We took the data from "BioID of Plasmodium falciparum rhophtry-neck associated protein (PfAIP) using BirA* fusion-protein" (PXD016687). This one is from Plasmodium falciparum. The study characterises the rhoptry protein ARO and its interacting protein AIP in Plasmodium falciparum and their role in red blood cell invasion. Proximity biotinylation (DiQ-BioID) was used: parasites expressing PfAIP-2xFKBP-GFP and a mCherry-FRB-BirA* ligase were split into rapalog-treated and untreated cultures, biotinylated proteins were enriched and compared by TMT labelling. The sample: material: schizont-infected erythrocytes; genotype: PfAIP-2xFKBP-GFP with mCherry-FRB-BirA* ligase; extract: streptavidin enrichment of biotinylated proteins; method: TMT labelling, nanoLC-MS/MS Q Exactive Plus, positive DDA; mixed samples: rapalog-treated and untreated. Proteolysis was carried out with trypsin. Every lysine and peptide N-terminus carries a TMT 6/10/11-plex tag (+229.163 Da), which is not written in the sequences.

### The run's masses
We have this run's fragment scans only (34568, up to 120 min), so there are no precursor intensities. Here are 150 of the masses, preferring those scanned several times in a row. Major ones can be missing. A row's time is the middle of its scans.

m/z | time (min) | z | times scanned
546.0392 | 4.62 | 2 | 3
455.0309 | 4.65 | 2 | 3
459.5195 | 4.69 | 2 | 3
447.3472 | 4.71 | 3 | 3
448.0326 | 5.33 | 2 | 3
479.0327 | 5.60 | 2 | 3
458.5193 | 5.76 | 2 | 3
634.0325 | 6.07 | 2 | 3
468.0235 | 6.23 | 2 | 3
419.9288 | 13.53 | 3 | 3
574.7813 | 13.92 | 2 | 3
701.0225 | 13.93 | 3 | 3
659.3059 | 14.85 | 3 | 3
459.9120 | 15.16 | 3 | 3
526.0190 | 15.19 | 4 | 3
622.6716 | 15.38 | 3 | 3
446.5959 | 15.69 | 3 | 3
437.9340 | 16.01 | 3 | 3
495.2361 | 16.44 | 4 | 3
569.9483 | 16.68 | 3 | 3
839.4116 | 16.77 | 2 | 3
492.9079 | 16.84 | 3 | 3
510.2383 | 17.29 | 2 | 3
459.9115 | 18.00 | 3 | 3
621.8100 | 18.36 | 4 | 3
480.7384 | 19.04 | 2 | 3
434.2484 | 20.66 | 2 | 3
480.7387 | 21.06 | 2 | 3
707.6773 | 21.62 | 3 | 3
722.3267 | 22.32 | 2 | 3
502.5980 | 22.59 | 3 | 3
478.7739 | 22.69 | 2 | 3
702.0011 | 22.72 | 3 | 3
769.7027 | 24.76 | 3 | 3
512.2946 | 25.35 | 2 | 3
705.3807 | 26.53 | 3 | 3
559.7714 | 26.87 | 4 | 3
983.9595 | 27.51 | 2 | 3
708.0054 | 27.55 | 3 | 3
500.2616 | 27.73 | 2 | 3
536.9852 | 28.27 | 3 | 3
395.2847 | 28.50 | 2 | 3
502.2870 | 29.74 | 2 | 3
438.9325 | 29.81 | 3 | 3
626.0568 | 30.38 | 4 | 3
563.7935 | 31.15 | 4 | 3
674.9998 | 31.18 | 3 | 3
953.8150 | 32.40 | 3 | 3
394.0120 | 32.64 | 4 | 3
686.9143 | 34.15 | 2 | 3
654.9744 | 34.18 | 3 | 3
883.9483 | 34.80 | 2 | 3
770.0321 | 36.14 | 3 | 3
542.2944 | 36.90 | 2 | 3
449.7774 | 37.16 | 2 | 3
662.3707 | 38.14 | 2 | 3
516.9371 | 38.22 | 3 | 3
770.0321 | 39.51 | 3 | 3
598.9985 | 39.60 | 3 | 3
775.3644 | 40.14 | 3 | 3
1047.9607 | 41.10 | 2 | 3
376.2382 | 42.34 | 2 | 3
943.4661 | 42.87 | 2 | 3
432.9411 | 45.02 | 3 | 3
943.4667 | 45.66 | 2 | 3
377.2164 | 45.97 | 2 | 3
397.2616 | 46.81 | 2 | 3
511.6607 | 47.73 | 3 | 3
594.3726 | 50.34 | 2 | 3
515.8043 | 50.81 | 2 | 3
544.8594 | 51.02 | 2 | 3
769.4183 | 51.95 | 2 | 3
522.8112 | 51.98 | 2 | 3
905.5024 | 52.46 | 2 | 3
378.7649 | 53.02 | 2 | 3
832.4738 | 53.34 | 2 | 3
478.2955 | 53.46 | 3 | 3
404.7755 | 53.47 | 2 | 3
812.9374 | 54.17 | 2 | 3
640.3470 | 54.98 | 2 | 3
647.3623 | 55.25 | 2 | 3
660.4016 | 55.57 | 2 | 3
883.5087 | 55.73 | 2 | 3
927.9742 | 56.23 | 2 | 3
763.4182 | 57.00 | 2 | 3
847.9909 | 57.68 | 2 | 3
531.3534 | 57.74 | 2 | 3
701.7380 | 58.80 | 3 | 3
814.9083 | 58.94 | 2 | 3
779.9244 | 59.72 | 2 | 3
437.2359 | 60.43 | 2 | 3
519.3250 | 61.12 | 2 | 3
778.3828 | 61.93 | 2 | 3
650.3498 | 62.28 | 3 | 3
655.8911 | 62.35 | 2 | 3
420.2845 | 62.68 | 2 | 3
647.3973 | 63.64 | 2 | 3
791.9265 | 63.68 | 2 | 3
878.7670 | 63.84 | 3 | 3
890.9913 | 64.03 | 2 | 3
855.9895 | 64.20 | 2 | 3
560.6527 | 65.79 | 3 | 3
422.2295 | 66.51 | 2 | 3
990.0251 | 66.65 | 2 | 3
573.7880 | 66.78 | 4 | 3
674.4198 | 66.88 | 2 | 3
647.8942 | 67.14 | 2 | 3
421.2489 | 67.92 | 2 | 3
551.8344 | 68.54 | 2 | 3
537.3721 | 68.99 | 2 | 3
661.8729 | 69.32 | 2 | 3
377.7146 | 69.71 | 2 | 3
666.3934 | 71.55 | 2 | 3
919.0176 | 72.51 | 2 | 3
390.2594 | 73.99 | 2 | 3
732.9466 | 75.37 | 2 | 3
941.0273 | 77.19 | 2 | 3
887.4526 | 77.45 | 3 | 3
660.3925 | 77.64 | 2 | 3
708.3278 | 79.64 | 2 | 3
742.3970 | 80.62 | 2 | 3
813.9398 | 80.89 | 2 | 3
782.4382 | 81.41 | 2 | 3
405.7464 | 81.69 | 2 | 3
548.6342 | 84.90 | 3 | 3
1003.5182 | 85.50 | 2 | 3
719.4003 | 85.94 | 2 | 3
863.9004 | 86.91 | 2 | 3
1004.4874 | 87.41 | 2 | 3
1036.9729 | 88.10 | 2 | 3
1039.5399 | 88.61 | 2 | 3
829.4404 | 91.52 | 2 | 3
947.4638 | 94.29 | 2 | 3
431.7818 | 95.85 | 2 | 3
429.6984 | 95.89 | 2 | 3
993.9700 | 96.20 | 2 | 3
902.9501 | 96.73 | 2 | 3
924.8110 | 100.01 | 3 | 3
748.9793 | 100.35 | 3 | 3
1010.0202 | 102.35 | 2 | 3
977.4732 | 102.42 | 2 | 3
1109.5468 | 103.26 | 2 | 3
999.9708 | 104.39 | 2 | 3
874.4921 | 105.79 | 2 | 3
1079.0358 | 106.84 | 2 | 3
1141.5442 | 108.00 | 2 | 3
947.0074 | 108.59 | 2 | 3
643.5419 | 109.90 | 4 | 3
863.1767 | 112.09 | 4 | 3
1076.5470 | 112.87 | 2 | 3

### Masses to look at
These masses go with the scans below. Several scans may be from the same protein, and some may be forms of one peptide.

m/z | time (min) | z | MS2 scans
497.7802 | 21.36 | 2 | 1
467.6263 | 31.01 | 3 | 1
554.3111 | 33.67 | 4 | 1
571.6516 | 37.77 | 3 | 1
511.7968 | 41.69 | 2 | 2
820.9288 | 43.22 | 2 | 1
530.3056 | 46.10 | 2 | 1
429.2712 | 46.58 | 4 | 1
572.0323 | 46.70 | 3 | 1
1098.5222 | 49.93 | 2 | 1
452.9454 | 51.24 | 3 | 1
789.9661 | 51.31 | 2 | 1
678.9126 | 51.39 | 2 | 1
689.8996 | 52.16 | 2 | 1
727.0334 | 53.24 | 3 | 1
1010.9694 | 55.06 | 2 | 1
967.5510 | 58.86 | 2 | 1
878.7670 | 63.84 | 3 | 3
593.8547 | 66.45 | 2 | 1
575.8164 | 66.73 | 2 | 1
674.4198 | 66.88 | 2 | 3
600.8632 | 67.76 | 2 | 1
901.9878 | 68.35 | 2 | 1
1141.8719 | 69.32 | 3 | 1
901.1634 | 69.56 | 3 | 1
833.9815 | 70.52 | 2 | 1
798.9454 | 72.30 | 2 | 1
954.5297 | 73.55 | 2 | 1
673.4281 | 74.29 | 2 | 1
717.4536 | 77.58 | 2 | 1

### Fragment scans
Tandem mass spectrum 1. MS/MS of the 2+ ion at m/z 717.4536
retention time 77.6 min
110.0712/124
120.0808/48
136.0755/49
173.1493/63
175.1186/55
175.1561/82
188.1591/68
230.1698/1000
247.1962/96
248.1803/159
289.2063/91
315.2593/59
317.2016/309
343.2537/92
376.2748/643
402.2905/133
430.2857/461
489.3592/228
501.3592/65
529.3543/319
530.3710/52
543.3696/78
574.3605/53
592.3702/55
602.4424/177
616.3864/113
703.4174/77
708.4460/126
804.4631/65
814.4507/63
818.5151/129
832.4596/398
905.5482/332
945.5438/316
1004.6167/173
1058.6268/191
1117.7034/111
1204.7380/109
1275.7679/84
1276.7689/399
Rank 1: SLVSSEIIK, secure
Protein: E1 ubiquitin-activating enzyme (PF3D7_1225800, Q8I5F9)
Matched peaks: tag ion at 230.1698 | y1+ at 376.2748 | b2+ at 430.2857 | b6+ at 832.4596 | y6+ at 905.5482 | b3+ at 529.3543 | b7+ at 945.5438 | b1+ at 317.2016 | y2+ at 489.3592 | b8+ at 1058.6268 | y3+ at 602.4424 | y7+ at 1004.6167 | a2+ at 402.2905 | y5+ at 818.5151 | parent-H2O++ at 708.4460 | b4+ at 616.3864 | y8+ at 1117.7034 | a1+ at 289.2063 | b5+ at 703.4174 | a6+ at 804.4631 | a3+ at 501.3592 | b6-H2O+ at 814.4507

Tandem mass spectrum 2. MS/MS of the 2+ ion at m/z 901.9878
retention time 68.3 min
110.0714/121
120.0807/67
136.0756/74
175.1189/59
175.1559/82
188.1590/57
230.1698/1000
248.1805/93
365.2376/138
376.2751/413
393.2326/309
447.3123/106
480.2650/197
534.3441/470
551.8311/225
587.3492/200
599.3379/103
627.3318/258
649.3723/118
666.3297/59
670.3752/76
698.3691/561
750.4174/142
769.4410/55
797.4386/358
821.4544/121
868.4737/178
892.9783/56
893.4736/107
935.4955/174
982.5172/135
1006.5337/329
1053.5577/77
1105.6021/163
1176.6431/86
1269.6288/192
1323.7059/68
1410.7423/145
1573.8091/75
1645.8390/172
Rank 1: YSFAVANATDSAK, secure
Protein: Haloacid dehalogenase-like hydrolase, putative (PF3D7_1226300, Q8I5F4)
Matched peaks: tag ion at 230.1698 | b4+ at 698.3691 | y3+ at 534.3441 | y1+ at 376.2751 | b5+ at 797.4386 | y8+ at 1006.5337 | b1+ at 393.2326 | b3+ at 627.3318 | b2+ at 480.2650 | b10+ at 1269.6288 | b6+ at 868.4737 | y7+ at 935.4955 | y9+ at 1105.6021 | y12+ at 1410.7423 | y5+ at 750.4174 | a1+ at 365.2376 | b7+ at 982.5172 | y6+ at 821.4544 | y4+ at 649.3723 | parent-NH3++ at 893.4736 | y2+ at 447.3123 | a3+ at 599.3379 | y10+ at 1176.6431 | b8+ at 1053.5577 | a4+ at 670.3752 | imm. Y at 136.0756 | y11+ at 1323.7059 | imm. F at 120.0807 | parent-H2O++ at 892.9783 | a5+ at 769.4410

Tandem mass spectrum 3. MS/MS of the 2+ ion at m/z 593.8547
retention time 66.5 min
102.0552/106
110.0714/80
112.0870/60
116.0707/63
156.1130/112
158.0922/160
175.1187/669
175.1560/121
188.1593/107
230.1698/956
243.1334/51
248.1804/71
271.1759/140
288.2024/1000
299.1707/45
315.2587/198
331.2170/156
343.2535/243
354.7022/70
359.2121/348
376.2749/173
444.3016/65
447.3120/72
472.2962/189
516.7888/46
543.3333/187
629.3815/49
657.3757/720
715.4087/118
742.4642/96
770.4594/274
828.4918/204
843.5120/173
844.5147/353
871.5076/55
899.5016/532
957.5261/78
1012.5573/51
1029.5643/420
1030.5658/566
Rank 1: EIANIEIR, secure
Protein: Chaperone protein ClpB1 (PF3D7_0816600, Q8IB03)
Matched peaks: y2+ at 288.2024 | tag ion at 230.1698 | b4+ at 657.3757 | y1+ at 175.1187 | b6+ at 899.5016 | b1+ at 359.2121 | b5+ at 770.4594 | y7+ at 828.4918 | b2+ at 472.2962 | b3+ at 543.3333 | y1-NH3+ at 158.0922 | a1+ at 331.2170 | y2-NH3+ at 271.1759 | y6+ at 715.4087 | imm. E at 102.0552 | a5+ at 742.4642 | a2+ at 444.3016 | imm. R-NH3 at 112.0870 | a6+ at 871.5076 | internal IE at 243.1334 | a4+ at 629.3815 | internal IAN at 299.1707

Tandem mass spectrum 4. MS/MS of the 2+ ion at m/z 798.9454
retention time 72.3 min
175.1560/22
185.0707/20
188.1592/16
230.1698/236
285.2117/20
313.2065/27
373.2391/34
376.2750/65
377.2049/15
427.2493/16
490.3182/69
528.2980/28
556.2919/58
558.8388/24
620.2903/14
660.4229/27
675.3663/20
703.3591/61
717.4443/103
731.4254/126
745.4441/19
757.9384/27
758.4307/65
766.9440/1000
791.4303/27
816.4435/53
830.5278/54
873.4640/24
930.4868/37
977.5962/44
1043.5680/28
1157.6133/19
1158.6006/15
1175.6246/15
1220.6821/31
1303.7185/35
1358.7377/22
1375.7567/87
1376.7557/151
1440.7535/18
Rank 1: M[+15.9949]NEFLGGINK, secure
Protein: Exportin-7, putative (PF3D7_0910100, C0H530)
Matched peaks: parent-CH4SO++ at 766.9440 | tag ion at 230.1698 | y5+ at 717.4443 | y2+ at 490.3182 | y1+ at 376.2750 | b4-CH4SO+ at 703.3591 | b3-CH4SO+ at 556.2919 | y6+ at 830.5278 | b5-CH4SO+ at 816.4435 | y7+ at 977.5962 | b7-CH4SO+ at 930.4868 | y9+ at 1220.6821 | b8-CH4SO+ at 1043.5680 | y4+ at 660.4229 | b6-CH4SO+ at 873.4640 | b9-CH4SO+ at 1157.6133 | b2-CH4SO+ at 427.2493 | b1+ at 377.2049 | b3+ at 620.2903

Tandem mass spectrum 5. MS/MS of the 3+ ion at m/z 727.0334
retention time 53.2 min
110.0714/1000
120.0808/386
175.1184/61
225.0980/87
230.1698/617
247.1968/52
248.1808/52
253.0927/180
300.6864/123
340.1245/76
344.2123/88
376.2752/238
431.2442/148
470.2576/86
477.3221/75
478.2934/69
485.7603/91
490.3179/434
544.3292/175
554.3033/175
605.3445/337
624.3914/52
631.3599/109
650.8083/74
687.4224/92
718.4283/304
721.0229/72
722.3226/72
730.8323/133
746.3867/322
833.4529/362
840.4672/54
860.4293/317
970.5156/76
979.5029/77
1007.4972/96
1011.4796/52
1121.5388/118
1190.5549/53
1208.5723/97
Rank 1: NSISDNFNSHDIDNK picked at isotope +1, secure
Protein: Exportin-7, putative (PF3D7_0910100, C0H530)
Matched peaks: imm. H at 110.0714 | tag ion at 230.1698 | y2+ at 490.3179 | imm. F at 120.0808 | y5+ at 833.4529 | y3+ at 605.3445 | b5+ at 746.3867 | b6+ at 860.4293 | y4+ at 718.4283 | y1+ at 376.2752 | internal HD at 253.0927 | b3+ at 544.3292 | b2+ at 431.2442 | b11++ at 730.8323 | b8+ at 1121.5388 | b4+ at 631.3599 | b9+ at 1208.5723 | b7+ at 1007.4972 | y6++ at 485.7603 | b1+ at 344.2123 | internal SH at 225.0980 | a7+ at 979.5029 | y6+ at 970.5156 | internal SHD at 340.1245 | b11-NH3++ at 722.3226 | parent-NH3+++ at 721.0229 | b9-H2O+ at 1190.5549

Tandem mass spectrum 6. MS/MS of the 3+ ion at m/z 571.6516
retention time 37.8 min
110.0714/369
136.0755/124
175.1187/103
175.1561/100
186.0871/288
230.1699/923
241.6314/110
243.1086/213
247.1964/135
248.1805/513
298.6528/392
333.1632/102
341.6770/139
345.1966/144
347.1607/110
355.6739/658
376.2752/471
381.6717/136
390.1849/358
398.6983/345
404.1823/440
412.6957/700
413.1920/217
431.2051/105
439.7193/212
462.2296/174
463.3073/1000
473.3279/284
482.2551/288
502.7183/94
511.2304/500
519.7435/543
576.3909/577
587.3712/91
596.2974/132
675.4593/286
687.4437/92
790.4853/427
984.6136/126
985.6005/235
Rank 1: DHNNNVDVISK, secure
Protein: Protein transport protein SEC16, putative (PF3D7_1119900, Q8IIG8)
Matched peaks: y2+ at 463.3073 | tag ion at 230.1699 | b5++ at 412.6957 | b4++ at 355.6739 | y3+ at 576.3909 | b7++ at 519.7435 | b7-NH3++ at 511.2304 | y1+ at 376.2752 | b5-NH3++ at 404.1823 | y5+ at 790.4853 | b3++ at 298.6528 | imm. H at 110.0714 | b2+ at 482.2551 | y4+ at 675.4593 | b6++ at 462.2296 | b1+ at 345.1966 | b3+ at 596.2974 | b2++ at 241.6314 | b4-NH3++ at 347.1607

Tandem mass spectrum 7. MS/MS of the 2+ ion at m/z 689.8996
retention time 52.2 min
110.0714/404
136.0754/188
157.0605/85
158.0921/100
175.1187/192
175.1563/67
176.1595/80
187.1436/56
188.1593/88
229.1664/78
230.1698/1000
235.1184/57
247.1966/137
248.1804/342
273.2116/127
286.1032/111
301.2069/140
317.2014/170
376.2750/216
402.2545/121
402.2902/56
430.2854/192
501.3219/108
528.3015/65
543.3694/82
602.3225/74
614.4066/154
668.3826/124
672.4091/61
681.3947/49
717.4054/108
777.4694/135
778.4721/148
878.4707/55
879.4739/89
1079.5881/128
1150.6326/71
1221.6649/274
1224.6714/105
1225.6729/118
Rank 1: ATVLYPATTGR, secure
Protein: 1-cys peroxidoxin (1-CysPxn, Q9XXW9)
Matched peaks: tag ion at 230.1698 | y1+ at 175.1187 | imm. Y at 136.0754 | b4+ at 614.4066 | b1+ at 301.2069 | b5+ at 777.4694 | a1+ at 273.2116 | b2+ at 402.2545 | b3+ at 501.3219 | y1-NH3+ at 158.0921 | y6+ at 602.3225 | y8+ at 878.4707

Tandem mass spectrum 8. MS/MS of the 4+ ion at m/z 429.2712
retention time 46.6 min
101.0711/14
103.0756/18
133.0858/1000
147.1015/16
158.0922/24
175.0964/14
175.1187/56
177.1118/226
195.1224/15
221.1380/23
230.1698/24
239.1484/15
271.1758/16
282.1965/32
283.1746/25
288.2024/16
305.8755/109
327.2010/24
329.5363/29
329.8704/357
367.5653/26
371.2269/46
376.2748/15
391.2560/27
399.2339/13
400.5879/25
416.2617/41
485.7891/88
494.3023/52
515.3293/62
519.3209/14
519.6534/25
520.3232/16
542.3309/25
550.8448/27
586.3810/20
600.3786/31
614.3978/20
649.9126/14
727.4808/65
Rank 1: KREDLVVQIR, probable
Protein: Importin subunit alpha (Q7KAV0)
Matched peaks: b4+++ at 329.8704 | b4-NH3++ at 485.7891 | y6+ at 727.4808 | y4+ at 515.3293 | y1+ at 175.1187 | b4++ at 494.3023 | y3+ at 416.2617 | b6++ at 600.3786 | b5++ at 550.8448 | b5+++ at 367.5653 | b5-NH3++ at 542.3309 | b6+++ at 400.5879 | internal VVQ at 327.2010 | tag ion at 230.1698 | y1-NH3+ at 158.0922 | y5+ at 614.3978 | y2-NH3+ at 271.1758 | y2+ at 288.2024 | imm. Q at 101.0711 | b7++ at 649.9126 | y3-NH3+ at 399.2339

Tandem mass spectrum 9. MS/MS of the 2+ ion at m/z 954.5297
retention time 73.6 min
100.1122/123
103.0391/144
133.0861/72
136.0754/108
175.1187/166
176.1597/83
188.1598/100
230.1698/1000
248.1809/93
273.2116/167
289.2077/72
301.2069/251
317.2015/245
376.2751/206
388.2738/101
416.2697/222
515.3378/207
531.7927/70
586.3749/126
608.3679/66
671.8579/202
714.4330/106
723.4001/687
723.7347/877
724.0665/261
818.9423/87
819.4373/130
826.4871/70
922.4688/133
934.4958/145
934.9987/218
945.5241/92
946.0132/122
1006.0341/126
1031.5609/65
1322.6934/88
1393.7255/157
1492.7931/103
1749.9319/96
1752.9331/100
Rank 1: SVVAQYNASQLITQ[+0.9840]R, uncertain; or SVVAQYNASQ[+0.9840]LITQR, outside chance
These differ only in where the modification sits.
Protein: Prohibitin (C4N8A1)
Matched peaks (top candidate): tag ion at 230.1698 | b1+ at 317.2015 | b2+ at 416.2697 | b3+ at 515.3378 | y1+ at 175.1187 | b4+ at 586.3749 | parent-NH3++ at 946.0132 | imm. Y at 136.0754 | b5+ at 714.4330 | a2+ at 388.2738 | parent-H2O++ at 945.5241 | a1+ at 289.2077

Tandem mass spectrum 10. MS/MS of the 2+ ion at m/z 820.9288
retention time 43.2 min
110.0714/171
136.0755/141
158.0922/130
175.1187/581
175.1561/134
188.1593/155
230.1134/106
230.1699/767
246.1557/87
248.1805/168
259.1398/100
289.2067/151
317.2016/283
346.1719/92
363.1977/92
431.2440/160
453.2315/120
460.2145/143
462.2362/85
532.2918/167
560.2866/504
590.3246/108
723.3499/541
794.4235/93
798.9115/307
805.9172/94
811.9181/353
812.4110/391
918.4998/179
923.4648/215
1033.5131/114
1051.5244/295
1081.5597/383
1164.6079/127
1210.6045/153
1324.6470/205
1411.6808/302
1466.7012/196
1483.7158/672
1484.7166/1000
Rank 1: SNEYVTQLNSTR, secure
Protein: Importin subunit alpha (Q7KAV0)
Matched peaks: tag ion at 230.1699 | y1+ at 175.1187 | b4+ at 723.3499 | b3+ at 560.2866 | parent-NH3++ at 812.4110 | y9+ at 1081.5597 | parent-H2O++ at 811.9181 | b7+ at 1051.5244 | b1+ at 317.2016 | b6+ at 923.4648 | y11+ at 1324.6470 | y8+ at 918.4998 | a3+ at 532.2918 | b2+ at 431.2440 | y10+ at 1210.6045 | a1+ at 289.2067 | y4-NH3+ at 460.2145 | imm. Y at 136.0755 | y1-NH3+ at 158.0922 | b8+ at 1164.6079 | b7-H2O+ at 1033.5131 | y5+ at 590.3246 | internal TQ at 230.1134 | y2-NH3+ at 259.1398 | y3+ at 363.1977 | y3-NH3+ at 346.1719

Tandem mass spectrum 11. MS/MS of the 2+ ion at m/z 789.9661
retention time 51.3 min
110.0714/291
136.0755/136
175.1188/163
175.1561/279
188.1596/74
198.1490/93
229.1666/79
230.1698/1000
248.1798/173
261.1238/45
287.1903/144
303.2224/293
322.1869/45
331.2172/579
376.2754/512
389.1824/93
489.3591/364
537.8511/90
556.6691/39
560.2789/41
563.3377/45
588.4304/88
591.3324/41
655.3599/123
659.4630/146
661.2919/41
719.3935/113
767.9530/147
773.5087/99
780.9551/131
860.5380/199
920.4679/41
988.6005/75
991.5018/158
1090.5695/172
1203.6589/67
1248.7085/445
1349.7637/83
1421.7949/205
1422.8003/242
Rank 1: TPYQSNAVIK, secure
Protein: Replication protein A1, large subunit (PF3D7_0409600, Q9U0J0)
Matched peaks: tag ion at 230.1698 | b1+ at 331.2172 | y1+ at 376.2754 | y9+ at 1248.7085 | y2+ at 489.3591 | a1+ at 303.2224 | y6+ at 860.5380 | b8+ at 1090.5695 | b7+ at 991.5018 | y4+ at 659.4630 | imm. Y at 136.0755 | parent-H2O++ at 780.9551 | b4+ at 719.3935 | y5+ at 773.5087 | internal PYQ at 389.1824 | y3+ at 588.4304 | y7+ at 988.6005 | b9+ at 1203.6589 | a3+ at 563.3377 | internal PY at 261.1238 | b6+ at 920.4679 | b3+ at 591.3324 | internal PYQSNA at 661.2919

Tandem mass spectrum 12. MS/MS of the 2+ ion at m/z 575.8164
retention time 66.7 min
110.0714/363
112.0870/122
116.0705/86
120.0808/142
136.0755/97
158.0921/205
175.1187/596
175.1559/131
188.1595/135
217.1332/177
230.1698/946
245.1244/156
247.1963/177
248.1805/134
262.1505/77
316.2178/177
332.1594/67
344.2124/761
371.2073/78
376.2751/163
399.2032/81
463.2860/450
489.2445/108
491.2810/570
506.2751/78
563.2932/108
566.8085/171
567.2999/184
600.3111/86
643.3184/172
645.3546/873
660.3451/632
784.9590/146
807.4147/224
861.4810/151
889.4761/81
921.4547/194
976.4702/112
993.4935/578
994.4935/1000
Rank 1: NFPGPFSR, secure
Protein: Protein transport protein SEC16, putative (PF3D7_1119900, Q8IIG8)
Matched peaks: tag ion at 230.1698 | b4+ at 645.3546 | b1+ at 344.2124 | y6+ at 660.3451 | y1+ at 175.1187 | b2+ at 491.2810 | a2+ at 463.2860 | y7+ at 807.4147 | y1-NH3+ at 158.0921 | parent-NH3++ at 567.2999 | a1+ at 316.2178 | y6-NH3+ at 643.3184 | parent-H2O++ at 566.8085 | y2-NH3+ at 245.1244 | a6+ at 861.4810 | imm. F at 120.0808 | imm. R-NH3 at 112.0870 | y5+ at 563.2932 | y4-NH3+ at 489.2445 | b6+ at 889.4761 | internal FPGP at 399.2032 | y4+ at 506.2751 | y2+ at 262.1505 | internal PFS at 332.1594

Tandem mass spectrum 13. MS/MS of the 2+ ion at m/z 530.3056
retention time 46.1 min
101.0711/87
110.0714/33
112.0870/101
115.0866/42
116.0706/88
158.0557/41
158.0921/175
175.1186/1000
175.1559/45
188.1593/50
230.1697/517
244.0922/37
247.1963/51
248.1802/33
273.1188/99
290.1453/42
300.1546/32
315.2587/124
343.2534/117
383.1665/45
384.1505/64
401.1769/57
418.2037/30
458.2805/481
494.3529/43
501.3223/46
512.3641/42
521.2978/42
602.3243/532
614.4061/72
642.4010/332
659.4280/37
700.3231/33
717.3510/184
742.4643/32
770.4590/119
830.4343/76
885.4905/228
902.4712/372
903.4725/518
Rank 1: IDALQDR, probable
Protein: Importin subunit alpha (Q7KAV0)
Matched peaks: y1+ at 175.1186 | y5+ at 602.3243 | tag ion at 230.1697 | b2+ at 458.2805 | b4+ at 642.4010 | b6+ at 885.4905 | y6+ at 717.3510 | y1-NH3+ at 158.0921 | a1+ at 315.2587 | b5+ at 770.4590 | b1+ at 343.2534 | imm. R-NH3 at 112.0870 | y2-NH3+ at 273.1188 | imm. Q at 101.0711 | a4+ at 614.4061 | y3-NH3+ at 401.1769 | a3+ at 501.3223 | parent-H2O++ at 521.2978 | y2+ at 290.1453 | internal QD at 244.0922 | y6-NH3+ at 700.3231 | a5+ at 742.4643 | internal DAL at 300.1546 | y3+ at 418.2037

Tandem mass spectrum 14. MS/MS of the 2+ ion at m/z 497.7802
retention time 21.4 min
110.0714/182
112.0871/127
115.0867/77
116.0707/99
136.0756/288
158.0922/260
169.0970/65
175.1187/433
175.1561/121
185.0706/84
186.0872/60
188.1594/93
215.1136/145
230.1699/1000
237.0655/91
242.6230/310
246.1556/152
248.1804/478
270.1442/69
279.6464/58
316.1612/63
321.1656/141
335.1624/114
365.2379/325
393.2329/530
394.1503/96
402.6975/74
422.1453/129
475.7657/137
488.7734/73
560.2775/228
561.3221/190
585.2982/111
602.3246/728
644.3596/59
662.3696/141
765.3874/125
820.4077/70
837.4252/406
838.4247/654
Against scan 7, the neutral mass is about 384.24 Da lighter. The peaks in common include that scan's y1+ and y6+. Moved by the same mass: that scan's b5+ to 393.2329 (b1+ here).
Rank 1: YPATTGR, probable
Protein: 1-cys peroxidoxin (1-CysPxn, Q9XXW9)
Matched peaks: tag ion at 230.1699 | y6+ at 602.3246 | b1+ at 393.2329 | y1+ at 175.1187 | a1+ at 365.2379 | imm. Y at 136.0756 | y1-NH3+ at 158.0922 | b3+ at 561.3221 | y2-NH3+ at 215.1136 | b4+ at 662.3696 | imm. R-NH3 at 112.0871 | y6-NH3+ at 585.2982 | parent-H2O++ at 488.7734 | internal PAT at 270.1442 | y3-NH3+ at 316.1612 | b4-H2O+ at 644.3596

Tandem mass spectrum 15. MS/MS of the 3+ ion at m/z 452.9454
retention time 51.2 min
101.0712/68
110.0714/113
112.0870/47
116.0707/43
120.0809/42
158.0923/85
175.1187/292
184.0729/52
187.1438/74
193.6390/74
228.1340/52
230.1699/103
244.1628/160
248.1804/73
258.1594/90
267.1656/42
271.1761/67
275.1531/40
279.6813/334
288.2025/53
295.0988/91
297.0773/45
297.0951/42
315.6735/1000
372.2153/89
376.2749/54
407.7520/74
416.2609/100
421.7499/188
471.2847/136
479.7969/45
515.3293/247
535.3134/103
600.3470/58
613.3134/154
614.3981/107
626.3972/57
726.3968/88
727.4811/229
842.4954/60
Against scan 8, the neutral mass is about 357.24 Da lighter. The peaks in common include that scan's y1+, y2+, y3+, y4+, y5+ and y6+. Moved by the same mass, divided by the ion's charge: that scan's b4++ to 315.6735 (b3++ here), b5++ to 372.2153 (b4++ here), b6++ to 421.7499 (b5++ here), b7++ to 471.2847 (b6++ here).
Rank 1: REDLVVQIR, secure
Protein: Importin subunit alpha (Q7KAV0)
Matched peaks: b3++ at 315.6735 | y1+ at 175.1187 | y4+ at 515.3293 | y6+ at 727.4811 | b5++ at 421.7499 | b3-NH3+ at 613.3134 | b6++ at 471.2847 | y5+ at 614.3981 | b7++ at 535.3134 | tag ion at 230.1699 | y3+ at 416.2609 | b2++ at 258.1594 | b4++ at 372.2153 | b4-NH3+ at 726.3968 | y1-NH3+ at 158.0923 | b1++ at 193.6390 | imm. Q at 101.0712 | y2-NH3+ at 271.1761 | b5+ at 842.4954 | y2+ at 288.2025 | internal VQ at 228.1340 | imm. R-NH3 at 112.0870

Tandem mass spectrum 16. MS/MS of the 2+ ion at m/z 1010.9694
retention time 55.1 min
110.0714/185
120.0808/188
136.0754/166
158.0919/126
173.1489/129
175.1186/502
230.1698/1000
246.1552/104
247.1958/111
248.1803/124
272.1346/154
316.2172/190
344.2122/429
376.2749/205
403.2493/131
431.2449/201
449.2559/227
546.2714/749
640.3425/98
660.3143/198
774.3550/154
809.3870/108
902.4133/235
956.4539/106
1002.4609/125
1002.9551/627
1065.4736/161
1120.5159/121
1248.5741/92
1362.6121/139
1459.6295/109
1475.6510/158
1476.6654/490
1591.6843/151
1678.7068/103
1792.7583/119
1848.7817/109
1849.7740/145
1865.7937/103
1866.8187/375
Rank 1: NSN[+0.9840]NNQYFGQSFTNR, secure
Protein: Uncharacterized protein (PF3D7_0508900, Q8I414)
Matched peaks: tag ion at 230.1698 | b3+ at 546.2714 | y1+ at 175.1186 | b1+ at 344.2122 | b6+ at 902.4133 | b2+ at 431.2449 | b4+ at 660.3143 | a1+ at 316.2172 | imm. F at 120.0808 | imm. Y at 136.0754 | b7+ at 1065.4736 | y12+ at 1475.6510 | y2-NH3+ at 272.1346 | b5+ at 774.3550 | a2+ at 403.2493 | y1-NH3+ at 158.0919 | parent-NH3++ at 1002.4609 | y7+ at 809.3870 | y8+ at 956.4539

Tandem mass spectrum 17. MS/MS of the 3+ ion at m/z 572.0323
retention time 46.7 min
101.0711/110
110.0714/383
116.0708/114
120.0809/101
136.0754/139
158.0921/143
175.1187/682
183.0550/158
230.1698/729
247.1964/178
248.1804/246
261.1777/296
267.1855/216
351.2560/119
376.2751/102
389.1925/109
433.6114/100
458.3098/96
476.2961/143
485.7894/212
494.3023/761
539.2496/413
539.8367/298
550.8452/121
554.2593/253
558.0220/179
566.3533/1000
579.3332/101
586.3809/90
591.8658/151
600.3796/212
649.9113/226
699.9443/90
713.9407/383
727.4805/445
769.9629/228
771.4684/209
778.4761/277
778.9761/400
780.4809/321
The same neutral mass as scan 8, in a different charge state and at about the same time. Shared peaks include that scan's b4++, b5++, b6++, b7++, y1+ and y6+.
Rank 1: KREDLVVQIR, secure
Protein: Importin subunit alpha (Q7KAV0)
Matched peaks: parent-NH3+++ at 566.3533 | b4++ at 494.3023 | tag ion at 230.1698 | y1+ at 175.1187 | y6+ at 727.4805 | b8++ at 713.9407 | b7++ at 649.9113 | b4-NH3++ at 485.7894 | b6++ at 600.3796 | b6-NH3++ at 591.8658 | y1-NH3+ at 158.0921 | b5++ at 550.8452 | imm. Q at 101.0711

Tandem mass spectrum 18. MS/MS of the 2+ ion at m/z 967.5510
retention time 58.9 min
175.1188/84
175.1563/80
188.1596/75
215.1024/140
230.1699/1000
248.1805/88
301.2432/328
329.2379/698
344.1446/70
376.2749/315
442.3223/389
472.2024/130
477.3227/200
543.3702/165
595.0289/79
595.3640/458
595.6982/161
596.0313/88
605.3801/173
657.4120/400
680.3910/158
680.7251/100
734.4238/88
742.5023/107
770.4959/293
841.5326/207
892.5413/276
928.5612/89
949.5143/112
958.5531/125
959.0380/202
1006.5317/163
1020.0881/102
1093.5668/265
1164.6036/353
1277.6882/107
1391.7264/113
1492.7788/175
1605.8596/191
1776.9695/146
Rank 1: VITNIASGSQEQTK, secure
Protein: Importin subunit alpha (Q7KAV0)
Matched peaks: tag ion at 230.1699 | b1+ at 329.2379 | b4+ at 657.4120 | b2+ at 442.3223 | y9+ at 1164.6036 | a1+ at 301.2432 | y1+ at 376.2749 | b5+ at 770.4959 | y8+ at 1093.5668 | b6+ at 841.5326 | parent-NH3++ at 959.0380 | y2+ at 477.3227 | y13+ at 1605.8596 | y12+ at 1492.7788 | y3+ at 605.3801 | b3+ at 543.3702 | y7+ at 1006.5317 | parent-H2O++ at 958.5531 | y11+ at 1391.7264 | y6+ at 949.5143 | a5+ at 742.5023 | y10+ at 1277.6882 | b7+ at 928.5612 | y4+ at 734.4238

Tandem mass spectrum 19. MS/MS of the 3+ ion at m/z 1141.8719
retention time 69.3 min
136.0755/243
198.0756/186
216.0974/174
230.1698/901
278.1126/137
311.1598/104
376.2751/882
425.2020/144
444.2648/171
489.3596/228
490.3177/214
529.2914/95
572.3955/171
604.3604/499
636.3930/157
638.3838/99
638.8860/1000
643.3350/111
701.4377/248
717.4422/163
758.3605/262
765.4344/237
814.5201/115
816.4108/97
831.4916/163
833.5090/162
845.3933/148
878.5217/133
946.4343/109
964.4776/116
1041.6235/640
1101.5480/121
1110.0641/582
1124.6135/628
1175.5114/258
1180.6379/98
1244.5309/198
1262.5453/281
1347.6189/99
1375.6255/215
Rank 1: GNQNDSTNDSIYNTSSNNSSNTLEM[+15.9949]LK picked at isotope +1, uncertain; or GNQNDSTNDSIYNTSSN[+0.9840]NSSNTLEM[+15.9949]LK, outside chance; or GNQNDSTNDSIYN[+0.9840]TSSNNSSNTLEM[+15.9949]LK, outside chance; or GNQNDSTNDSIYNTSSNN[+0.9840]SSNTLEM[+15.9949]LK, outside chance
The 1 Da shift has two readings: isotope or deamidation.
Protein: Importin subunit alpha (Q7KAV0)
Matched peaks (top candidate): tag ion at 230.1698 | y1+ at 376.2751 | b10+ at 1262.5453 | b5+ at 758.3605 | b9+ at 1175.5114 | y4-CH4SO+ at 701.4377 | imm. Y at 136.0755 | y4+ at 765.4344 | y2+ at 489.3596 | b11+ at 1375.6255 | b10-H2O+ at 1244.5309 | y3-CH4SO+ at 572.3955 | y3+ at 636.3930 | b6+ at 845.3933 | y5+ at 878.5217 | y5-CH4SO+ at 814.5201 | b4+ at 643.3350 | b7+ at 946.4343 | y8+ at 1180.6379 | b3+ at 529.2914

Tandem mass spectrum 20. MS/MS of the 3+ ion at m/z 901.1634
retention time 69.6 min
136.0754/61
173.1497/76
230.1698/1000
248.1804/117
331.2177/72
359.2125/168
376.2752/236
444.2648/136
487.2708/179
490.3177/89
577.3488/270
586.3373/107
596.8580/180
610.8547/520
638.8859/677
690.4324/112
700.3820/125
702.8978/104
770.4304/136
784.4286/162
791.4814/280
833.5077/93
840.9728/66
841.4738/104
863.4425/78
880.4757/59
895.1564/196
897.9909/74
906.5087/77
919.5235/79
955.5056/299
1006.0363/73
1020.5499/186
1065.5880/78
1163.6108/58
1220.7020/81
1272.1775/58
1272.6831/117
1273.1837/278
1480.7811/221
Rank 1: EQVNYKPSYINDTISNK picked at isotope +1, secure
Protein: Uncharacterized protein (PF3D7_0508900, Q8I414)
Matched peaks: tag ion at 230.1698 | b6++ at 610.8547 | b12++ at 955.5056 | y5+ at 791.4814 | y3+ at 577.3488 | y1+ at 376.2752 | y11+ at 1480.7811 | parent-NH3+++ at 895.1564 | y7+ at 1020.5499 | b2+ at 487.2708 | b1+ at 359.2125 | b9++ at 784.4286 | b4+ at 700.3820 | y4+ at 690.4324 | b3+ at 586.3373 | b10++ isotope at 841.4738 | b8++ at 702.8978 | y2+ at 490.3177 | b6+ at 1220.7020 | y12++ at 919.5235 | b5+ at 863.4425 | y6+ at 906.5087 | b11++ at 897.9909 | b13++ at 1006.0363 | a1+ at 331.2177 | b10++ at 840.9728 | imm. Y at 136.0754

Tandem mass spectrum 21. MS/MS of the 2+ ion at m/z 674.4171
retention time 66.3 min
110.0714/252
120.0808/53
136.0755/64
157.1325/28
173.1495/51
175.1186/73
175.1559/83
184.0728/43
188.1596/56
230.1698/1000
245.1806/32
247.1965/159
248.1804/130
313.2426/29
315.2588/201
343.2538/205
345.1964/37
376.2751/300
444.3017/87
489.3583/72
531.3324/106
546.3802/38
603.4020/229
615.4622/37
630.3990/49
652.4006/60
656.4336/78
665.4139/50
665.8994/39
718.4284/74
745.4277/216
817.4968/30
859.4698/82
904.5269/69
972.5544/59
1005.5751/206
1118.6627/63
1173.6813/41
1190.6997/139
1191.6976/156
Rank 1: ITSVDNLK, secure
Protein: Uncharacterized protein (PF3D7_0508900, Q8I414)
Matched peaks: tag ion at 230.1698 | y1+ at 376.2751 | y3+ at 603.4020 | b5+ at 745.4277 | y7+ at 1005.5751 | b1+ at 343.2538 | a1+ at 315.2588 | b3+ at 531.3324 | b2+ at 444.3017 | b6+ at 859.4698 | y4+ at 718.4284 | y2+ at 489.3583 | y6+ at 904.5269 | b7+ at 972.5544 | parent-H2O++ at 665.4139 | b4+ at 630.3990 | parent-NH3++ at 665.8994 | y5+ at 817.4968

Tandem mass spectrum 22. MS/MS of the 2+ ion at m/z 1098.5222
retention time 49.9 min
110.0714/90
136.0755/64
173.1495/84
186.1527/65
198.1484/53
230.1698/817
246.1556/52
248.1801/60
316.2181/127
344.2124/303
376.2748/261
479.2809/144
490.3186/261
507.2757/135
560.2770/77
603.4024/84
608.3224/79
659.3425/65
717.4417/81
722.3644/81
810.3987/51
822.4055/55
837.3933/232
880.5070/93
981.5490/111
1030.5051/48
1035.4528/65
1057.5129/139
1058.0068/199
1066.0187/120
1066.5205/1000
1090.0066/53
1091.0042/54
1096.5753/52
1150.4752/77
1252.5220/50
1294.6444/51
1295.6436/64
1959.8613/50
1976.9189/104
Rank 1: NYTNDM[+15.9949]DDTYNINK picked at isotope +1, secure
Protein: Uncharacterized protein (PF3D7_0508900, Q8I414)
Matched peaks: parent-CH4SO++ isotope at 1066.5205 | tag ion at 230.1698 | b1+ at 344.2124 | y2+ at 490.3186 | y1+ at 376.2748 | b5+ at 837.3933 | a2+ at 479.2809 | b2+ at 507.2757 | a1+ at 316.2181 | parent-CH4SO++ at 1066.0187 | y6+ at 981.5490 | y5+ at 880.5070 | y3+ at 603.4024 | b4+ at 722.3644 | y4+ at 717.4417 | b3+ at 608.3224 | b8-CH4SO+ at 1150.4752 | b7-CH4SO+ at 1035.4528 | imm. Y at 136.0755 | y9-CH4SO+ isotope at 1295.6436 | y7+ at 1096.5753 | y9-CH4SO+ at 1294.6444

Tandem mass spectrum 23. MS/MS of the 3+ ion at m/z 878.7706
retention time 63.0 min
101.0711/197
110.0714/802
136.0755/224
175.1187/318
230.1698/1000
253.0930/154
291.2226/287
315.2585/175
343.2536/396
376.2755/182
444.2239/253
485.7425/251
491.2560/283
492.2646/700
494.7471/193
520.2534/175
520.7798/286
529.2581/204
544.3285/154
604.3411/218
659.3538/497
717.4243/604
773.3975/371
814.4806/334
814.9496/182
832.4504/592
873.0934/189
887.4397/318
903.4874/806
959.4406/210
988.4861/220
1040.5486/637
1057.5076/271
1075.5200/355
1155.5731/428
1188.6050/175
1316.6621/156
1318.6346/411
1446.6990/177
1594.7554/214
Rank 1: ISNDNNTSLQYDHADLITNTR, secure
Protein: aminodeoxychorismate synthase (Q9Y1K0)
Matched peaks: tag ion at 230.1698 | y8+ at 903.4874 | imm. H at 110.0714 | y9+ at 1040.5486 | y6+ at 717.4243 | y7+ at 832.4504 | b4+ at 659.3538 | y10+ at 1155.5731 | y11+ at 1318.6346 | b1+ at 343.2536 | b5+ at 773.3975 | b8+ at 1075.5200 | y1+ at 175.1187 | b6+ at 887.4397 | y9++ at 520.7798 | y4+ at 491.2560 | b8-H2O+ at 1057.5076 | imm. Y at 136.0755 | b7+ at 988.4861 | y5+ at 604.3411 | b12+ at 1594.7554 | b15++ at 959.4406 | imm. Q at 101.0711 | parent-NH3+++ at 873.0934 | y12+ at 1446.6990 | a1+ at 315.2585 | b9+ at 1188.6050 | b10+ at 1316.6621 | b3+ at 544.3285 | internal DH at 253.0930

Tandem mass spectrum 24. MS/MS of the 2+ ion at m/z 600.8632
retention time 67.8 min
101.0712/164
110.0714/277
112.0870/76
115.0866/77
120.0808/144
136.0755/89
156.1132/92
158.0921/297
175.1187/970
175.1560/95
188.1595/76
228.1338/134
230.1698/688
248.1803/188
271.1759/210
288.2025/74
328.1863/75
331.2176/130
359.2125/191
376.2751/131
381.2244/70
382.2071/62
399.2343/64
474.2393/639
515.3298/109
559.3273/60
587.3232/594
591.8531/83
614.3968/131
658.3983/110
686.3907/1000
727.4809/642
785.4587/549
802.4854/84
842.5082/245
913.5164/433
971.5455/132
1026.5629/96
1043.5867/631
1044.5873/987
Against scan 15, this peptide measures about 156.10 Da lighter. Shared peaks include scan 15's y1+, y2+, y4+, y5+ and y6+. Shifted by that mass: scan 15's b5+ to 686.3907 (b4+ here).
Rank 1: EDLVVQIR, secure
Protein: Importin subunit alpha (Q7KAV0)
Matched peaks: b4+ at 686.3907 | y1+ at 175.1187 | tag ion at 230.1698 | y6+ at 727.4809 | b2+ at 474.2393 | b3+ at 587.3232 | b5+ at 785.4587 | b6+ at 913.5164 | y1-NH3+ at 158.0921 | y7+ at 842.5082 | y2-NH3+ at 271.1759 | b1+ at 359.2125 | imm. Q at 101.0712 | internal VQ at 228.1338 | y5+ at 614.3968 | a1+ at 331.2176 | a4+ at 658.3983 | y4+ at 515.3298 | parent-H2O++ at 591.8531 | imm. R-NH3 at 112.0870 | internal DLV at 328.1863 | y2+ at 288.2025 | y3-NH3+ at 399.2343 | a3+ at 559.3273

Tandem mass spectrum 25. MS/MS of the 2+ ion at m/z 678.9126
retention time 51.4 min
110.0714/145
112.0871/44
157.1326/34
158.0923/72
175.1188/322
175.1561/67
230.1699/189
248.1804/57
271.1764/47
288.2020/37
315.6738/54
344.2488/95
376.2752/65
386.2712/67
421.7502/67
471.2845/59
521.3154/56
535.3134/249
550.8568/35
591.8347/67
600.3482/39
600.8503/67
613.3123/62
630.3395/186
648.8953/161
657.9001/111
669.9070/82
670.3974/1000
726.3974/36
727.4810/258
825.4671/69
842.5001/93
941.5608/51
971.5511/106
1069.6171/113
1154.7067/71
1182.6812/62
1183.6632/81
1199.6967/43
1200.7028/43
Same neutral mass as scan 15, in a different charge state and at about the same time. The peaks in common include scan 15's b5+, b5++, b6++, b7++, y1+, y2+ and y6+.
Rank 1: REDLVVQIR, secure
Protein: Importin subunit alpha (Q7KAV0)
Matched peaks: parent-NH3++ at 670.3974 | y1+ at 175.1188 | y6+ at 727.4810 | b7++ at 535.3134 | tag ion at 230.1699 | b3+ at 630.3395 | b7+ at 1069.6171 | y8+ at 971.5511 | b5+ at 842.5001 | parent-H2O++ at 669.9070 | y1-NH3+ at 158.0923 | b5-NH3+ at 825.4671 | b1+ at 386.2712 | b5++ at 421.7502 | b3-NH3+ at 613.3123 | b6++ at 471.2845 | b6+ at 941.5608 | y2-NH3+ at 271.1764 | imm. R-NH3 at 112.0871 | y2+ at 288.2020 | b4-NH3+ at 726.3974

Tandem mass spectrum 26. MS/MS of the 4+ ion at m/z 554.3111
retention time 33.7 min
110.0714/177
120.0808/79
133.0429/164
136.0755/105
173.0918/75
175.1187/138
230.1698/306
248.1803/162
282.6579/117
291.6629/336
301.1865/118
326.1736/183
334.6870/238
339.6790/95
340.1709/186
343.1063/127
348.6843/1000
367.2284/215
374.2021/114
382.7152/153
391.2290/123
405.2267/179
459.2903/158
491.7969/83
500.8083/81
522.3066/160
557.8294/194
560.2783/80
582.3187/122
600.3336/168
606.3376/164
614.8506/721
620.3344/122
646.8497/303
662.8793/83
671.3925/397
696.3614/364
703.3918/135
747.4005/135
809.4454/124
Rank 1: HTNNLINNM[+15.9949]GTINKR, secure
Protein: Uncharacterized protein (PF3D7_0508900, Q8I414)
Matched peaks: b4++ at 348.6843 | y9-CH4SO++ at 614.8506 | y10-CH4SO++ at 671.3925 | b4+ at 696.3614 | b3++ at 291.6629 | tag ion at 230.1698 | y9++ at 646.8497 | b1+ at 367.2284 | b4-NH3++ at 340.1709 | b5++ at 405.2267 | imm. H at 110.0714 | y6++ at 459.2903 | y1+ at 175.1187 | y10++ at 703.3918 | b5+ at 809.4454 | b3+ at 582.3187 | b3-H2O++ at 282.6579 | b4-H2O++ at 339.6790

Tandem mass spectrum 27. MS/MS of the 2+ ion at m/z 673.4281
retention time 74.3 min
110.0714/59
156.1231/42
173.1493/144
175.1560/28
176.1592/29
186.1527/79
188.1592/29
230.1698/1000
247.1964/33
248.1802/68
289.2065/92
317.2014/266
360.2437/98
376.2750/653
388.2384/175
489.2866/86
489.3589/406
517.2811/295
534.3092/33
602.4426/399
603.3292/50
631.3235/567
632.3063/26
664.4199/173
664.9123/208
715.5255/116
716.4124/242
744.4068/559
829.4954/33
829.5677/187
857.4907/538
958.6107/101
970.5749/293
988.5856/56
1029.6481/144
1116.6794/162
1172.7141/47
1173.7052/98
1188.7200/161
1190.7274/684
Rank 1: SAENILLK, secure
Protein: Uncharacterized protein (PF3D7_0508900, Q8I414)
Matched peaks: tag ion at 230.1698 | y1+ at 376.2750 | b4+ at 631.3235 | b5+ at 744.4068 | b6+ at 857.4907 | y2+ at 489.3589 | y3+ at 602.4426 | b3+ at 517.2811 | b7+ at 970.5749 | b1+ at 317.2014 | a5+ at 716.4124 | parent-NH3++ at 664.9123 | y5+ at 829.5677 | b2+ at 388.2384 | parent-H2O++ at 664.4199 | y7+ at 1029.6481 | y4+ at 715.5255 | y6+ at 958.6107 | a2+ at 360.2437 | a1+ at 289.2065 | a3+ at 489.2866 | a4+ at 603.3292 | a6+ at 829.4954

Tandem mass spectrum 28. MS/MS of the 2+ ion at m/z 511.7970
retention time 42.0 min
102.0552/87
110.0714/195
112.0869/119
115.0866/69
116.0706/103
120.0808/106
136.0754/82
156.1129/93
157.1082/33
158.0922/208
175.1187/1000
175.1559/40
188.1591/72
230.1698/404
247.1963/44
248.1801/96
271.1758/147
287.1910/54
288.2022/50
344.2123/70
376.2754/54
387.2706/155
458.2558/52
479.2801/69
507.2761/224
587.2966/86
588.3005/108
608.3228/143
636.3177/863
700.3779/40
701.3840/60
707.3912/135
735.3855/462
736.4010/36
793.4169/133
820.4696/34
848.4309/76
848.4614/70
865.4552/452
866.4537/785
Rank 1: GGYEVLR, probable
Protein: DNA replication licensing factor MCM2 (mcm2, Q9GR05)
Matched peaks: y1+ at 175.1187 | b4+ at 636.3177 | b5+ at 735.3855 | tag ion at 230.1698 | b3+ at 507.2761 | y1-NH3+ at 158.0922 | y3+ at 387.2706 | y2-NH3+ at 271.1758 | a4+ at 608.3228 | a5+ at 707.3912 | imm. R-NH3 at 112.0869 | imm. E at 102.0552 | imm. Y at 136.0754 | b6+ at 848.4614 | b2+ at 344.2123 | a3+ at 479.2801 | b1+ at 287.1910 | y2+ at 288.2022 | y6+ at 736.4010 | a6+ at 820.4696 | y1-H2O+ at 157.1082

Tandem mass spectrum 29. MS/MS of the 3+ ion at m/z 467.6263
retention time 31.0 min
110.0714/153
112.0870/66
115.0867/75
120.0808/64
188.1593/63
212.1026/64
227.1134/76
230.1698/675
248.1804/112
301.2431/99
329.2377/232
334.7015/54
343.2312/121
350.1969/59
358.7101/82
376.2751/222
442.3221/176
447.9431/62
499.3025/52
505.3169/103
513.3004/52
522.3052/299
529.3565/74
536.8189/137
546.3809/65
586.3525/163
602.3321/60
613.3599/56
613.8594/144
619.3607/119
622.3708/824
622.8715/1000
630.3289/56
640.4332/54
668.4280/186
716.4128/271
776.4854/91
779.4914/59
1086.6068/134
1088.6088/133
Rank 1: VLSRPNEK, secure
Protein: Prohibitin (C4N8A1)
Matched peaks: tag ion at 230.1698 | y4+ at 716.4128 | b1+ at 329.2377 | y1+ at 376.2751 | b4-NH3+ at 668.4280 | b2+ at 442.3221 | y7++ at 536.8189 | b4++ at 343.2312 | y3+ at 619.3607 | y2+ at 505.3169 | a1+ at 301.2431 | y4++ at 358.7101 | b3+ at 529.3565 | imm. R-NH3 at 112.0870 | y3-NH3+ at 602.3321 | y4-NH3++ at 350.1969 | b7++ at 513.3004

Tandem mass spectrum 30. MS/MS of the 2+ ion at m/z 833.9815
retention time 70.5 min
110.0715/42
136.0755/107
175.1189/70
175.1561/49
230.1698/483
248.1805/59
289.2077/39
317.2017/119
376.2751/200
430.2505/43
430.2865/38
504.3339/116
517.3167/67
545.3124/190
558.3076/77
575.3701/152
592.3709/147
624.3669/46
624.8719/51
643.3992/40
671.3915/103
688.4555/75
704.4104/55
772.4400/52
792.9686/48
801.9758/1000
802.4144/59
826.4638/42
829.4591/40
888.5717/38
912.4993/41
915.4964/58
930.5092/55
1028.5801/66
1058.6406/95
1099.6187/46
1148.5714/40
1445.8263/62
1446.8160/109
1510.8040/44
Rank 1: SLDM[+15.9949]SSLIAGAK, secure
Protein: Chaperone protein ClpB1 (PF3D7_0816600, Q8IB03)
Matched peaks: parent-CH4SO++ at 801.9758 | tag ion at 230.1698 | y1+ at 376.2751 | b3+ at 545.3124 | y4+ at 575.3701 | b1+ at 317.2017 | y3+ at 504.3339 | y9-CH4SO+ at 1058.6406 | y5+ at 688.4555 | a3+ at 517.3167 | b8-CH4SO+ at 1028.5801 | b6-CH4SO+ at 802.4144 | b7-CH4SO+ at 915.4964 | b9-CH4SO+ at 1099.6187 | a1+ at 289.2077 | b2+ at 430.2865 | y7+ at 888.5717

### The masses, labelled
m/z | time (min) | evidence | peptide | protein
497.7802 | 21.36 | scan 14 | YPATTGR | 1-CysPxn
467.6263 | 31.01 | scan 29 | VLSRPNEK | Prohibitin (C4N8A1)
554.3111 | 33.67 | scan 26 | HTNNLINNM[+15.9949]GTINKR | Uncharacterized protein (Q8I414)
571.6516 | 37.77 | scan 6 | DHNNNVDVISK | Protein transport protein SEC16, putative (Q8IIG8)
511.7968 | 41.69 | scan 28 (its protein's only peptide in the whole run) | GGYEVLR | mcm2 (rests on one peptide)
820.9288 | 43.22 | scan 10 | SNEYVTQLNSTR | Importin subunit alpha (Q7KAV0)
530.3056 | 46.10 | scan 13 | IDALQDR | Importin subunit alpha (Q7KAV0)
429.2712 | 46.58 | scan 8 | KREDLVVQIR | Importin subunit alpha (Q7KAV0)
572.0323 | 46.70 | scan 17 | KREDLVVQIR | Importin subunit alpha (Q7KAV0)
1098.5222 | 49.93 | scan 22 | NYTNDM[+15.9949]DDTYNINK picked at isotope +1 | Uncharacterized protein (Q8I414)
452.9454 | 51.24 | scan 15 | REDLVVQIR | Importin subunit alpha (Q7KAV0)
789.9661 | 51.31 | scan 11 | TPYQSNAVIK | Replication protein A1, large subunit (Q9U0J0)
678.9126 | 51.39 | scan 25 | REDLVVQIR | Importin subunit alpha (Q7KAV0)
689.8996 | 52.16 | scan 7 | ATVLYPATTGR | 1-CysPxn
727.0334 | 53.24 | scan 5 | NSISDNFNSHDIDNK picked at isotope +1 | Exportin-7, putative (C0H530)
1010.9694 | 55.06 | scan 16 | NSN[+0.9840]NNQYFGQSFTNR | Uncharacterized protein (Q8I414)
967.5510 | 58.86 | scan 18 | VITNIASGSQEQTK | Importin subunit alpha (Q7KAV0)
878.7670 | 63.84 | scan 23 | ISNDNNTSLQYDHADLITNTR | aminodeoxychorismate synthase (Q9Y1K0)
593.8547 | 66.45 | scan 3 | EIANIEIR | Chaperone protein ClpB1 (Q8IB03)
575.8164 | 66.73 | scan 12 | NFPGPFSR | Protein transport protein SEC16, putative (Q8IIG8)
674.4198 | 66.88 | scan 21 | ITSVDNLK | Uncharacterized protein (Q8I414)
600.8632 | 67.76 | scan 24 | EDLVVQIR | Importin subunit alpha (Q7KAV0)
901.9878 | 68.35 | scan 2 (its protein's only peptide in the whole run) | YSFAVANATDSAK | Haloacid dehalogenase-like hydrolase, putative (Q8I5F4) (rests on one peptide)
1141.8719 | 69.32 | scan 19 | GNQNDSTNDSIYNTSSNNSSNTLEM[+15.9949]LK picked at isotope +1 (uncertain) | Importin subunit alpha (Q7KAV0)
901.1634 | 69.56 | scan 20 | EQVNYKPSYINDTISNK picked at isotope +1 | Uncharacterized protein (Q8I414)
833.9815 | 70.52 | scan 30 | SLDM[+15.9949]SSLIAGAK | Chaperone protein ClpB1 (Q8IB03)
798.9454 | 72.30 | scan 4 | M[+15.9949]NEFLGGINK | Exportin-7, putative (C0H530)
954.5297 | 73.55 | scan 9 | SVVAQYNASQLITQ[+0.9840]R (site uncertain) | Prohibitin (C4N8A1)
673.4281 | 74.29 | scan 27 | SAENILLK | Uncharacterized protein (Q8I414)
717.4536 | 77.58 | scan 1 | SLVSSEIIK | E1 ubiquitin-activating enzyme (Q8I5F9)

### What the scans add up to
- Scans 3 and 30: 2 peptides of Chaperone protein ClpB1 (PF3D7_0816600, Q8IB03). These scans cover residues 392-403 and 985-992 of its 1070 residues.
- Scans 4 and 5: 2 peptides of Exportin-7, putative (PF3D7_0910100, C0H530). These scans cover residues 309-318 and 428-442 of its 1198 residues.
- Scans 6 and 12: 2 peptides of Protein transport protein SEC16, putative (PF3D7_1119900, Q8IIG8). These scans cover residues 500-510 and 614-621 of its 1749 residues.
- Scans 7 and 14: 2 peptides of 1-cys peroxidoxin (1-CysPxn, Q9XXW9). These scans cover residues 142-152 of its 220 residues.
- Scans 8, 10, 13, 15, 17, 18, 19, 24 and 25: 7 peptides of Importin subunit alpha (Q7KAV0). These scans cover residues 22-31, 65-91, 102-113, 158-171 and 488-494 of its 545 residues.
- Scans 9 and 29: 2 peptides of Prohibitin (C4N8A1). These scans cover residues 125-132 and 160-174 of its 300 residues.
- Scans 16, 20, 21, 22, 26 and 27: 6 peptides of Uncharacterized protein (PF3D7_0508900, Q8I414). These scans cover residues 104-111, 443-457, 595-608, 1592-1606, 2265-2281 and 2817-2824 of its 3134 residues.